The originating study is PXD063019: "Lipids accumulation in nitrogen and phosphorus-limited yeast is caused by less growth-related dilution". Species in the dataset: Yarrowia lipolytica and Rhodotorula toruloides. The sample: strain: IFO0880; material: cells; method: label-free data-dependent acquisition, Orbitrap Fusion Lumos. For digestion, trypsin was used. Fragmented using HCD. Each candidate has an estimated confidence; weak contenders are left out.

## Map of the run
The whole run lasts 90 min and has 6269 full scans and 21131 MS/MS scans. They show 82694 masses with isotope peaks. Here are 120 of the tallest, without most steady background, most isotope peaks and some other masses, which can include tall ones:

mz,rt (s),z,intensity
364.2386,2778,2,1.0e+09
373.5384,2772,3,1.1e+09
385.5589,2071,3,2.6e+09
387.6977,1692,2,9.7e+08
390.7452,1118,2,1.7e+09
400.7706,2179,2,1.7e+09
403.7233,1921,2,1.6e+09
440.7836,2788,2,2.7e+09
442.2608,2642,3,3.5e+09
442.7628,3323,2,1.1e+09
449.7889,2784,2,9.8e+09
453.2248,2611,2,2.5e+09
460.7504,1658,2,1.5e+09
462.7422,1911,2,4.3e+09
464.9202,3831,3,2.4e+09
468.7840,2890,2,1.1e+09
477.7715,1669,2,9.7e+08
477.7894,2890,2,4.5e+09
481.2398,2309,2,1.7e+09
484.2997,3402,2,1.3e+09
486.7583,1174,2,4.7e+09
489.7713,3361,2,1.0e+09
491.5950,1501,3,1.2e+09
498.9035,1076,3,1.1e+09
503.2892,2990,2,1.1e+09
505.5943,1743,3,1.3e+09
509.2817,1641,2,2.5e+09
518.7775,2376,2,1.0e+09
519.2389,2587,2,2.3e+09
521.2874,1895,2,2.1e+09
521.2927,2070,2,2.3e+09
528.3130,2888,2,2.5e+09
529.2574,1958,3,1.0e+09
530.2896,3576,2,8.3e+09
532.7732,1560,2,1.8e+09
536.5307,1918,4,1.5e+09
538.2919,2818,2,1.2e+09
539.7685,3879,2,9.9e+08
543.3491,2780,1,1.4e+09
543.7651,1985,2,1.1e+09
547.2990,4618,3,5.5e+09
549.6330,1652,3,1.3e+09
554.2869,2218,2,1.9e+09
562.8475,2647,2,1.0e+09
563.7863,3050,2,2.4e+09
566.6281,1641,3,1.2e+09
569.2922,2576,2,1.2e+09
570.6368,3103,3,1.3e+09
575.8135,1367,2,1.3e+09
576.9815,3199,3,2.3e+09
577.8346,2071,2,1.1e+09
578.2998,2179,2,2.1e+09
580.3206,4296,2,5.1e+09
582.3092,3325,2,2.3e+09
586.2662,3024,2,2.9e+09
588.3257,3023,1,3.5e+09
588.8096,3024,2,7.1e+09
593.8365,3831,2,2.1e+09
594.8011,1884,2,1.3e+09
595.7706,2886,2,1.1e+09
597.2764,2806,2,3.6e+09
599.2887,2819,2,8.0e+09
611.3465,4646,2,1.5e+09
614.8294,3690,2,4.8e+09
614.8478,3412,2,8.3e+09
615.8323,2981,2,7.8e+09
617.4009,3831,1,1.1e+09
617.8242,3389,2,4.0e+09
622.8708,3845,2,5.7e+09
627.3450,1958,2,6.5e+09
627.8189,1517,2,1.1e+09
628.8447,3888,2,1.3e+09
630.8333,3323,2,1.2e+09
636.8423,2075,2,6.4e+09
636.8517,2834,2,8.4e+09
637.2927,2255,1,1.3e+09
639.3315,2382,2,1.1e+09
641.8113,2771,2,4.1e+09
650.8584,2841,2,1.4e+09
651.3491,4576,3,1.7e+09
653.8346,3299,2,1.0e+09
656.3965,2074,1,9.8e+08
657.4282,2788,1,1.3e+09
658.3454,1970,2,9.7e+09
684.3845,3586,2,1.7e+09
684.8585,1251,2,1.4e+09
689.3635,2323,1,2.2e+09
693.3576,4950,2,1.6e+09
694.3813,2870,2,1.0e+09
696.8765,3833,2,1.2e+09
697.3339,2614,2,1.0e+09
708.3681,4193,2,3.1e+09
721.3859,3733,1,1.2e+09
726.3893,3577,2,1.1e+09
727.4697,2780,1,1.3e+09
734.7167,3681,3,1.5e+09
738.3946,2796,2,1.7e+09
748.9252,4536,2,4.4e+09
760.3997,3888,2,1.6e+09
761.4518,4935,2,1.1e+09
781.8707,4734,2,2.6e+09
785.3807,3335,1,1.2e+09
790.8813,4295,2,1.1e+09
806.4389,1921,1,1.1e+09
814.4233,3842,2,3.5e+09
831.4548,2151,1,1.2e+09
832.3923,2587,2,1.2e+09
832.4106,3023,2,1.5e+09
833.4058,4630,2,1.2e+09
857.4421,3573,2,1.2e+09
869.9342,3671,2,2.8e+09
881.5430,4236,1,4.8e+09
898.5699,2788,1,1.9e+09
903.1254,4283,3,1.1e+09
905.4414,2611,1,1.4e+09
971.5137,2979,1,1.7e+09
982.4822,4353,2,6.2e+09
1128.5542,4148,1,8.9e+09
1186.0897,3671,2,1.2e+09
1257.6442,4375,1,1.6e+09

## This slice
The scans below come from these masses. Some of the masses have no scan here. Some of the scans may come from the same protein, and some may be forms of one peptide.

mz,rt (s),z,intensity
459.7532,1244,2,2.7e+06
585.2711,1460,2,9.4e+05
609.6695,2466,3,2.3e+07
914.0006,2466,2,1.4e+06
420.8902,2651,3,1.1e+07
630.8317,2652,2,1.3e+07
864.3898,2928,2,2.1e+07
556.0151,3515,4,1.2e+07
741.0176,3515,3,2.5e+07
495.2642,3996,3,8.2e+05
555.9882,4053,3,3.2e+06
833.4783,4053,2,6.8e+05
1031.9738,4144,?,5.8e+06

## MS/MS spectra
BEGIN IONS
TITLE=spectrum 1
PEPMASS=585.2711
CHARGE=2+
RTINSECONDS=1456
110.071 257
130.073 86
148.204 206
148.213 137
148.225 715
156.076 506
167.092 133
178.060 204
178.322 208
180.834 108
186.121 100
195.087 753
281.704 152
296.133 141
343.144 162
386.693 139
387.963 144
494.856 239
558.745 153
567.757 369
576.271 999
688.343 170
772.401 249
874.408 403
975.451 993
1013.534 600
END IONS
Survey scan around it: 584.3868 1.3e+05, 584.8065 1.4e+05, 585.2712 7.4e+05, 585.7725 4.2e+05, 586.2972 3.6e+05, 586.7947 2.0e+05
Ion assignments: y5 = 688.343, y7 = 874.408, y8 = 975.451, b2 = 195.087, b3 = 296.133, a2 = 167.092, imm(H) = 110.071
Match: GHTGEVSC[+125.0477]VR (probable)
Source protein: WD40-repeat-containing domain protein (AAT19DRAFT_13176, A0A2T0ADT8)

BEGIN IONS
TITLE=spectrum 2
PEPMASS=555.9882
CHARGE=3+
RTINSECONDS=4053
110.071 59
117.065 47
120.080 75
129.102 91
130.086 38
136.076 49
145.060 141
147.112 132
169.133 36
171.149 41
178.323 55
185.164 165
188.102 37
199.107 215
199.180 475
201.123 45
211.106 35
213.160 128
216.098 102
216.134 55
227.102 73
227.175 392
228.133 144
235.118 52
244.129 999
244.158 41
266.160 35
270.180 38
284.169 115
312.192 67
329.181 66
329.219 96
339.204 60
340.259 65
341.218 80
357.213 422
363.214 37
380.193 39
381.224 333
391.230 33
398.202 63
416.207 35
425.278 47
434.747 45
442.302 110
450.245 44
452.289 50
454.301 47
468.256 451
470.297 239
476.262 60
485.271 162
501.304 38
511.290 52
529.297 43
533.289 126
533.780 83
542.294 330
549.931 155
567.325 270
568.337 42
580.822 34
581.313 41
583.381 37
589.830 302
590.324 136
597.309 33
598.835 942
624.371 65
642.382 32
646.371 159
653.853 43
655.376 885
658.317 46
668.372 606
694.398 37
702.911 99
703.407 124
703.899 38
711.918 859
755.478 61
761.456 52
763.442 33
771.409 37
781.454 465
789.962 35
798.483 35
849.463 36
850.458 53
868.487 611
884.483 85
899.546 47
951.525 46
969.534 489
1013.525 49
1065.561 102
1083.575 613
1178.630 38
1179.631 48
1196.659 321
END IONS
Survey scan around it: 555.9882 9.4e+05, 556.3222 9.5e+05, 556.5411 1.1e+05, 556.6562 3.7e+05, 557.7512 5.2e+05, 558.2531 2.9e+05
Ion assignments: y1 = 147.112, y2 = 284.169, y3 = 381.224, y4 = 468.256, y5 = 567.325, y6 = 668.372, y7 = 781.454, y7^2 = 391.230, y8 = 868.487, y8^2 = 434.747, y9 = 969.534, y9^2 = 485.271, y10 = 1083.575, y10^2 = 542.294, y11 = 1196.659, y11^2 = 598.835, y12^2 = 655.376, y13^2 = 711.918, y14^2 = 761.456, y15^2 = 789.962, b2 = 145.060, b3 = 244.129, b4 = 357.213, b5 = 470.297, b6 = 583.381, y1-18 = 129.102, y1-17 = 130.086, y2-18 = 266.160, y3-18 = 363.214, y4-18 = 450.245, y7-18 = 763.442, y9-18 = 951.525, y9-18^2 = 476.262, y10-18 = 1065.561, y10-18^2 = 533.289, y10-17^2 = 533.780, y11-17 = 1179.631, y11-18^2 = 589.830, y11-17^2 = 590.324, y12-18^2 = 646.371, y13-18^2 = 702.911, y13-17^2 = 703.407, b4-18 = 339.204, b5-18 = 452.289, a2 = 117.065, a3 = 216.134, a4 = 329.219, a5 = 442.302, internal-VL-28 = 185.164, internal-NT-28 = 188.102, internal-LL-28 = 199.180, internal-SL = 201.123, internal-VL = 213.160, internal-NT = 216.098, internal-LL = 227.175, internal-LN = 228.133, internal-PH = 235.118, internal-GVL = 270.180, internal-LNT = 329.181, internal-LLL = 340.259, internal-LLN = 341.218, internal-LLLN = 454.301, imm(H) = 110.071
Match: SGVLLLNTSLTVSPHK (confident)
Source protein: Uracil-DNA glycosylase (UNG1, A0A0K3CQ39)

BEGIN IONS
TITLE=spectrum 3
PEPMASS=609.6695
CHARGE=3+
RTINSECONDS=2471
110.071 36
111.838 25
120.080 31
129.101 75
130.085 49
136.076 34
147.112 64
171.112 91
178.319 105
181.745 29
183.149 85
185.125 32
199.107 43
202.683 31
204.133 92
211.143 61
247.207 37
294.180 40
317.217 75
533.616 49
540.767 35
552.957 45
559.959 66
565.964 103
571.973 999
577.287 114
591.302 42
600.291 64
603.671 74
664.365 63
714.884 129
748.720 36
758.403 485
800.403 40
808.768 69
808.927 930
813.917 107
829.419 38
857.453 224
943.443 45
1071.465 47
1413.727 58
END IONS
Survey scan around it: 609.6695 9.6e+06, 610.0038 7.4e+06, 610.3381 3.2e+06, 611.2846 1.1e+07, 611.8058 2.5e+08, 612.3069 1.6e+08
Ion assignments: y1 = 147.112, y2 = 204.133, y3 = 317.217, y13^2 = 664.365, y14^2 = 714.884, y15^2 = 758.403, y16^2 = 808.927, y17^2 = 857.453, y17^3 = 571.973, b2 = 211.143, y1-18 = 129.101, y1-17 = 130.085, b3-18 = 294.180, a2 = 183.149, internal-LG = 171.112, internal-IA = 185.125, internal-PT = 199.107
Match: LPTSTTNSPRPSSIALGK (probable)
Source protein: BY PROTMAP: gi|647401014|emb|CDR46937.1| RHTO0S13e03774g1_1 [Rhodosporidium toruloides] (FGENESH: predicted gene_18.48, A0A0K3CW17)

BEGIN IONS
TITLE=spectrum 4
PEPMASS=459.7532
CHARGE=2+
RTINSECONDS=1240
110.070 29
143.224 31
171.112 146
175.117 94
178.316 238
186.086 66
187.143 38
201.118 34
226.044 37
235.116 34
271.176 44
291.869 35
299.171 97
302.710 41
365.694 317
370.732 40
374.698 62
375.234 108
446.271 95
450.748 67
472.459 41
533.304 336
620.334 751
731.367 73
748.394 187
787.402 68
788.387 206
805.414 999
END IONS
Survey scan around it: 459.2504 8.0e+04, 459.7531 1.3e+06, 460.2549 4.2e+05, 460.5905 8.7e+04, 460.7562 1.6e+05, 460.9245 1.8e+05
Ion assignments: y1 = 175.117, y3 = 375.234, y4 = 446.271, y5 = 533.304, y6 = 620.334, y7 = 748.394, y7^2 = 374.698, y8 = 805.414, b2 = 171.112, b3 = 299.171, y7-17 = 731.367, y7-18^2 = 365.694, y8-18 = 787.402, y8-17 = 788.387, a3 = 271.176, precursor-18^2 = 450.748, internal-GQ = 186.086
Match: IGQSSASLR (confident)
Source protein: BTB domain-containing protein (FGENESH: predicted gene_9.113, A0A0K3CP01)

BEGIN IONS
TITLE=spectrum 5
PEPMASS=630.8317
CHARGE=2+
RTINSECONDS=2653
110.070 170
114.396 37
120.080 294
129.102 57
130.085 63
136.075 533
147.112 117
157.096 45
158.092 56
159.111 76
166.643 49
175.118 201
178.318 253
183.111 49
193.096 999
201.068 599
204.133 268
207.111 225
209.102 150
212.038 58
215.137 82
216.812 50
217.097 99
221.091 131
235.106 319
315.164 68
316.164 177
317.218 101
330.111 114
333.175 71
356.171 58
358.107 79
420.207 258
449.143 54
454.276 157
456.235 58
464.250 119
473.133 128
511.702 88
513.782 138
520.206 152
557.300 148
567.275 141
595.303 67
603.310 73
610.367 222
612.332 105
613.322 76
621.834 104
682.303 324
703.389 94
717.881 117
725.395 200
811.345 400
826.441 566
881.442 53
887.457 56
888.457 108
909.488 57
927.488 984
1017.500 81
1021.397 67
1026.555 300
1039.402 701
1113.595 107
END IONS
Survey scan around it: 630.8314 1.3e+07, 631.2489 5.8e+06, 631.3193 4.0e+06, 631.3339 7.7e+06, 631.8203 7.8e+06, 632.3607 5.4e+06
Ion assignments: y1 = 147.112, y3 = 317.218, y4 = 454.276, y6 = 610.367, y7 = 725.395, y8 = 826.441, y9 = 927.488, y9^2 = 464.250, y10 = 1026.555, y10^2 = 513.782, y11 = 1113.595, y11^2 = 557.300, b2 = 235.106, y1-18 = 129.102, y1-17 = 130.085, y9-18 = 909.488, b2-18 = 217.097, b3-18 = 316.164, a2 = 207.111, precursor-18^2 = 621.834, imm(H) = 110.070, imm(F) = 120.080
Match: FSVTTDGVHGLK (confident)
Source protein: Trafficking protein particle complex subunit 10, TRAPPC10-domain containing protein (AAT19DRAFT_9906, A0A2T0A1C4)

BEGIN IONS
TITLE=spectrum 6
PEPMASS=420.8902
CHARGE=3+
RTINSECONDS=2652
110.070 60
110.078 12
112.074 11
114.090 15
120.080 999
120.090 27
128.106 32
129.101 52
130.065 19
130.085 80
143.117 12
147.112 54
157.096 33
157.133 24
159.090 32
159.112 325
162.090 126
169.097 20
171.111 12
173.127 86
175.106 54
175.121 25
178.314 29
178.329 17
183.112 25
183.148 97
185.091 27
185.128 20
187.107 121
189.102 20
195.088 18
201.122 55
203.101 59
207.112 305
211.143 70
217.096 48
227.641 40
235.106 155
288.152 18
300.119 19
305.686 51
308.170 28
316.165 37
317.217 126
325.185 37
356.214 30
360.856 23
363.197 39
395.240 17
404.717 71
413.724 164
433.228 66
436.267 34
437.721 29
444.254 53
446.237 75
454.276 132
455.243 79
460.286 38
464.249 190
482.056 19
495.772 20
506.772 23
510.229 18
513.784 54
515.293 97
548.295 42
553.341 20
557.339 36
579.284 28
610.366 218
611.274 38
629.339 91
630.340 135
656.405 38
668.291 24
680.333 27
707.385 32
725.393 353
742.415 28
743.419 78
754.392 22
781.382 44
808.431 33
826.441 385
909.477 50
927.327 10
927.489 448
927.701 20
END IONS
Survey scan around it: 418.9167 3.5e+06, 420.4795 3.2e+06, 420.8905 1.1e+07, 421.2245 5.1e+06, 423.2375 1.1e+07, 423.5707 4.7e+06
The same neutral mass as scan 5, at another charge and at about the same time. The peaks in common include that scan's y3, y4, y6, y7, y8, y9, y9^2 and y10^2.
Ion assignments: y1 = 147.112, y3 = 317.217, y3^2 = 159.112, y4 = 454.276, y4^2 = 227.641, y5 = 553.341, y6 = 610.366, y6^2 = 305.686, y7 = 725.393, y7^2 = 363.197, y8 = 826.441, y8^2 = 413.724, y9 = 927.489, y9^2 = 464.249, y10^2 = 513.784, b2 = 235.106, y1-18 = 129.101, y1-17 = 130.085, y4-18 = 436.267, y7-18 = 707.385, y8-18 = 808.431, y8-18^2 = 404.717, y9-18 = 909.477, y9-18^2 = 455.243, y11-18^2 = 548.295, b2-18 = 217.096, b3-18 = 316.165, a2 = 207.112, internal-GL-28 = 143.117, internal-GV = 157.096, internal-SV-18 = 169.097, internal-GL = 171.111, internal-VT-28 = 173.127, internal-TT-28 = 175.106, internal-VT-18 = 183.112, internal-TT-18 = 185.091, internal-SV = 187.107, internal-HG = 195.088, internal-VT = 201.122, internal-TT = 203.101, internal-SVT = 288.152, internal-HGL = 308.170, imm(H) = 110.070, imm(F) = 120.080
Match: FSVTTDGVHGLK (confident)
Source protein: Trafficking protein particle complex subunit 10, TRAPPC10-domain containing protein (AAT19DRAFT_9906, A0A2T0A1C4)

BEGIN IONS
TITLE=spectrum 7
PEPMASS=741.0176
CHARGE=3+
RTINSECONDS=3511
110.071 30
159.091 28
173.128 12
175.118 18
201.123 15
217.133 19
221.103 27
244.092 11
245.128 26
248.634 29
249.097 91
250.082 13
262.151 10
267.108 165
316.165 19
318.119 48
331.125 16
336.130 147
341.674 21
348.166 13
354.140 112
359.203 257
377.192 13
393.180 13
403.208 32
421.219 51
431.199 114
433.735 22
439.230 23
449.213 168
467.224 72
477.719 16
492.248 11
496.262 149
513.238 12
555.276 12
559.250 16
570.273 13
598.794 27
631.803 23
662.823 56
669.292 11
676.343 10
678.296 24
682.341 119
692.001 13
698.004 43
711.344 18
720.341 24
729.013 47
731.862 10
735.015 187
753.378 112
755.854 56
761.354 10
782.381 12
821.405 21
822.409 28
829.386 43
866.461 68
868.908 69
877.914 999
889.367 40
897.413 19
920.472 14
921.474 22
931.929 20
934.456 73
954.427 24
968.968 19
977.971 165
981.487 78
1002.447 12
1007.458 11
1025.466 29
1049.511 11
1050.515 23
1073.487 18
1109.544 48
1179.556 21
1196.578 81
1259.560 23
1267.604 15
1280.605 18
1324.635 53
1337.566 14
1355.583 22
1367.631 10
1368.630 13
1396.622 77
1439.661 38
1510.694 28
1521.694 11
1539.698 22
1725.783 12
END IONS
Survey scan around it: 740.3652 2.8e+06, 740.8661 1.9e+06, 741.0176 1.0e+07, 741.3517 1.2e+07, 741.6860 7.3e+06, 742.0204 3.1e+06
Ion assignments: y1 = 175.118, y2 = 262.151, y3 = 359.203, y4 = 496.262, y4^2 = 248.634, y5 = 682.341, y5^2 = 341.674, y6 = 753.378, y6^2 = 377.192, y7 = 866.461, y7^2 = 433.735, y8 = 981.487, y9 = 1109.544, y9^2 = 555.276, y10 = 1196.578, y10^2 = 598.794, y11 = 1267.604, y12 = 1324.635, y12^2 = 662.823, y13 = 1439.661, y13^2 = 720.341, y14 = 1510.694, y14^2 = 755.854, y15^2 = 829.386, y16^2 = 877.914, y17^2 = 934.456, y18^2 = 977.971, y19^3 = 698.004, b2 = 267.108, b3 = 354.140, b4 = 467.224, b6 = 711.344, b7 = 782.381, b8 = 897.413, b9 = 954.427, b9^2 = 477.719, b10 = 1025.466, b10^2 = 513.238, b13 = 1355.583, b13^2 = 678.296, b15 = 1539.698, b16 = 1725.783, b17^2 = 931.929, y10-17 = 1179.556, y16-18^2 = 868.908, y18-18^2 = 968.968, b2-18 = 249.097, b3-18 = 336.130, b10-18 = 1007.458, b13-18 = 1337.566, b13-18^2 = 669.292, b15-18 = 1521.694, b15-18^2 = 761.354, a4 = 439.230, precursor-18^3 = 735.015, internal-SI-28 = 173.128, internal-SI = 201.123, internal-PF-28 = 217.133, internal-QD = 244.092, internal-PF = 245.128, internal-PFA = 316.165, internal-SQD = 331.125, internal-PFADGA = 559.250, imm(H) = 110.071, imm(W) = 159.091
Match: EHSIPFADGASQDLAWHPSR (confident)
Source protein: WD40-repeat-containing domain protein (AAT19DRAFT_13176, A0A2T0ADT8)

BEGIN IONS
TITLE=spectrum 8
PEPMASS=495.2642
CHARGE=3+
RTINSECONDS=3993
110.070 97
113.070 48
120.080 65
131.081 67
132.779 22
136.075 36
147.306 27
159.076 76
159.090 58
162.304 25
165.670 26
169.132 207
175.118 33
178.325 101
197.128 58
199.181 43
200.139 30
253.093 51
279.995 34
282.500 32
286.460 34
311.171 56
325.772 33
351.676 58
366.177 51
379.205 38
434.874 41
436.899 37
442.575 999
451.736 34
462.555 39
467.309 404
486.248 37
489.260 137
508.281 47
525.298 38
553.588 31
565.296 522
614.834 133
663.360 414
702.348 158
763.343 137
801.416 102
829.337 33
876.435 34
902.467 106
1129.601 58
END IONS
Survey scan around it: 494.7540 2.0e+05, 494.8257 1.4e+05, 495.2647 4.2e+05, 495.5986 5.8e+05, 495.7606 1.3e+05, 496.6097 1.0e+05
Ion assignments: y1 = 175.118, y3 = 379.205, y4 = 565.296, y5 = 702.348, y5^2 = 351.676, y6 = 801.416, y7 = 902.467, y7^2 = 451.736, y8^2 = 508.281, y9 = 1129.601, y10^2 = 614.834, y11^2 = 663.360, y11^3 = 442.575, b2 = 159.076, a2 = 131.081, precursor-18^3 = 489.260, internal-PV-28 = 169.132, internal-PV = 197.128, internal-PVN = 311.171, imm(H) = 110.070, imm(F) = 120.080, imm(W) = 159.090
Match: GTPVNLTVHWGFR (confident)
Source protein: BY PROTMAP: gi|342320638|gb|EGU12577.1| Proteophosphoglycan ppg4 [Rhodotorula glutinis ATCC 204091] (FGENESH: predicted gene_1.119, A0A0K3C5Z4)

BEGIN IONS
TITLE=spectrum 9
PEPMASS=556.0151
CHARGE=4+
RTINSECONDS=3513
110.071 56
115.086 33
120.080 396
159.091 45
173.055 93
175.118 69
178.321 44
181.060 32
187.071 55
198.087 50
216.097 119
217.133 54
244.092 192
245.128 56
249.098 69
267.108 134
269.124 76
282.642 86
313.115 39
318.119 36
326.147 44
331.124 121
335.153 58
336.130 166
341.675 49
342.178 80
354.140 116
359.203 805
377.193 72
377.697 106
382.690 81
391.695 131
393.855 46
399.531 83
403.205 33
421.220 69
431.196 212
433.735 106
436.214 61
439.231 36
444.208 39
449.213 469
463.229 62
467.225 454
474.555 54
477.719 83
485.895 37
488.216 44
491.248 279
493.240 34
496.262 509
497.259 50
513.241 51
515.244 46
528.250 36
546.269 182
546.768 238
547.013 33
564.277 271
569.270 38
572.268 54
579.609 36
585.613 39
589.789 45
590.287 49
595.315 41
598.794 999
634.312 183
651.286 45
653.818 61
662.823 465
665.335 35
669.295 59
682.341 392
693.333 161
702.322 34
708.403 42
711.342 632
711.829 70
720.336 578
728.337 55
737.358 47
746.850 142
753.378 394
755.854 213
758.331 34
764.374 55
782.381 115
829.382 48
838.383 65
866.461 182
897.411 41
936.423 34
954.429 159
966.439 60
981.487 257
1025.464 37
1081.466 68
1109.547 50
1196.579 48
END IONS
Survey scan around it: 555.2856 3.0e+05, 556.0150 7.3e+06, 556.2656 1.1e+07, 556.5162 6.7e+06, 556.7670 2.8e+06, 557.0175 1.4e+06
Same neutral mass as scan 7, at another charge and at about the same time. Recurring here: scan 7's y8, y9, y10, y10^2, y12^2, y13^2, y14^2 and y15^2.
Ion assignments: y1 = 175.118, y3 = 359.203, y4 = 496.262, y5 = 682.341, y5^2 = 341.675, y6 = 753.378, y6^2 = 377.193, y7 = 866.461, y7^2 = 433.735, y8 = 981.487, y8^2 = 491.248, y9 = 1109.547, y10 = 1196.579, y10^2 = 598.794, y10^3 = 399.531, y11^2 = 634.312, y12^2 = 662.823, y13^2 = 720.336, y14^2 = 755.854, y15^2 = 829.382, y16^3 = 585.613, b2 = 267.108, b3 = 354.140, b4 = 467.225, b5 = 564.277, b5^2 = 282.642, b6 = 711.342, b7 = 782.381, b7^2 = 391.695, b8 = 897.411, b8^2 = 449.213, b9 = 954.429, b9^2 = 477.719, b10 = 1025.464, b10^2 = 513.241, y3-17 = 342.178, y9-17^2 = 546.768, y10-18^2 = 589.789, y12-18^2 = 653.818, y13-17^2 = 711.829, y14-18^2 = 746.850, b2-18 = 249.098, b3-18 = 336.130, b5-18 = 546.269, b6-18 = 693.333, b7-18 = 764.374, b7-18^2 = 382.690, b9-18 = 936.423, b13-18^2 = 669.295, a3 = 326.147, a4 = 439.231, internal-DG = 173.055, internal-AD = 187.071, internal-SQ-18 = 198.087, internal-SQ = 216.097, internal-PF-28 = 217.133, internal-QD = 244.092, internal-PF = 245.128, internal-SQD-18 = 313.115, internal-SQD = 331.124, internal-SQDL = 444.208, internal-PFADG = 488.216, imm(H) = 110.071, imm(F) = 120.080, imm(W) = 159.091, y10-18^2 M+1 = 590.287
Match: EHSIPFADGASQDLAWHPSR (confident)
Source protein: WD40-repeat-containing domain protein (AAT19DRAFT_13176, A0A2T0ADT8)

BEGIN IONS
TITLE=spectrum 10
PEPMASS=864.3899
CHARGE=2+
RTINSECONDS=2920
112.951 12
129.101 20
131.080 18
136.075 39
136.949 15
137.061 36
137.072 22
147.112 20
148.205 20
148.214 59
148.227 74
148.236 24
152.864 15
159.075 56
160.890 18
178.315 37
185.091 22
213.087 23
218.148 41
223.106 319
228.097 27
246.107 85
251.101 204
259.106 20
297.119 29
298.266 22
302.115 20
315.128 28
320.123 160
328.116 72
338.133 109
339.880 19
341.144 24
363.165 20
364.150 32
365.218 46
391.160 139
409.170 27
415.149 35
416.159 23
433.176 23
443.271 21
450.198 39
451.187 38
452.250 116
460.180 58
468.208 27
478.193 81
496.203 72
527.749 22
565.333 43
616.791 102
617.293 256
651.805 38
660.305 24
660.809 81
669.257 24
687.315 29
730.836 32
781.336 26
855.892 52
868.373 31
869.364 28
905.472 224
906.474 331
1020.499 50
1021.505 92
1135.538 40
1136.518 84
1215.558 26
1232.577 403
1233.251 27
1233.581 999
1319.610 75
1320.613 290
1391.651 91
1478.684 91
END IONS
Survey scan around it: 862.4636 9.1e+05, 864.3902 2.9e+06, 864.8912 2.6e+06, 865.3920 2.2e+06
Ion assignments: y1 = 147.112, y2 = 218.148, y3 = 365.218, y4 = 452.250, y5 = 565.333, y8 = 905.472, y9 = 1020.499, y11 = 1232.577, y11^2 = 616.791, y12 = 1319.610, y12^2 = 660.305, b2 = 251.101, b3 = 338.133, b4 = 409.170, b5 = 496.203, y1-18 = 129.101, y11-17 = 1215.558, y13-17^2 = 687.315, y14-17^2 = 730.836, b3-18 = 320.123, b4-18 = 391.160, b5-18 = 478.193, a2 = 223.106, a5 = 468.208, internal-SA-28 = 131.080, internal-SA = 159.075, internal-SP = 185.091, internal-PD = 213.087, internal-SAS-18 = 228.097, internal-SAS = 246.107, internal-PDD = 328.116, internal-PNE = 341.144, imm(Y) = 136.075
Match: SYSASPDDPNEISFAK (confident)
Source protein: SH3 domain-containing protein (AAT19DRAFT_9023, A0A2T0AIV9)

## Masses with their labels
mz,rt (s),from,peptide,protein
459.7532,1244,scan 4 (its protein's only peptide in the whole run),IGQSSASLR,BTB domain-containing protein (A0A0K3CP01) (rests on one peptide)
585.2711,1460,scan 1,GHTGEVSC[+125.0477]VR,WD40-repeat-containing domain protein (A0A2T0ADT8)
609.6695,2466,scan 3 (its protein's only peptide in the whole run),LPTSTTNSPRPSSIALGK,BY PROTMAP: gi|647401014|emb|CDR46937.1| RHTO0S13e03774g1_1 [Rhodosporidium toruloides] (A0A0K3CW17) (rests on one peptide)
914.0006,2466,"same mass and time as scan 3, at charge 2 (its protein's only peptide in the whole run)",LPTSTTNSPRPSSIALGK,BY PROTMAP: gi|647401014|emb|CDR46937.1| RHTO0S13e03774g1_1 [Rhodosporidium toruloides] (A0A0K3CW17) (rests on one peptide)
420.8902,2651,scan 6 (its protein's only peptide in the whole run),FSVTTDGVHGLK,"Trafficking protein particle complex subunit 10, TRAPPC10-domain containing protein (A0A2T0A1C4) (rests on one peptide)"
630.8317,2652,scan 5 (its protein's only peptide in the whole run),FSVTTDGVHGLK,"Trafficking protein particle complex subunit 10, TRAPPC10-domain containing protein (A0A2T0A1C4) (rests on one peptide)"
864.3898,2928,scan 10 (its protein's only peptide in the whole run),SYSASPDDPNEISFAK,SH3 domain-containing protein (A0A2T0AIV9) (rests on one peptide)
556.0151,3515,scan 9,EHSIPFADGASQDLAWHPSR,WD40-repeat-containing domain protein (A0A2T0ADT8)
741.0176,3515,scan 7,EHSIPFADGASQDLAWHPSR,WD40-repeat-containing domain protein (A0A2T0ADT8)
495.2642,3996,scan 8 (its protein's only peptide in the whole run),GTPVNLTVHWGFR,BY PROTMAP: gi|342320638|gb|EGU12577.1| Proteophosphoglycan ppg4 [Rhodotorula glutinis ATCC 204091] (A0A0K3C5Z4) (rests on one peptide)
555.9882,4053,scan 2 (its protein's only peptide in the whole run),SGVLLLNTSLTVSPHK,UNG1 (rests on one peptide)
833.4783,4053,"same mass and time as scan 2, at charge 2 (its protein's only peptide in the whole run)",SGVLLLNTSLTVSPHK,UNG1 (rests on one peptide)
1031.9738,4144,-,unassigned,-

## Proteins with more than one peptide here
- Scans 1, 7 and 9: 2 peptides of WD40-repeat-containing domain protein (AAT19DRAFT_13176, A0A2T0ADT8). These scans cover residues 63-72 and 268-287 of its 304 residues.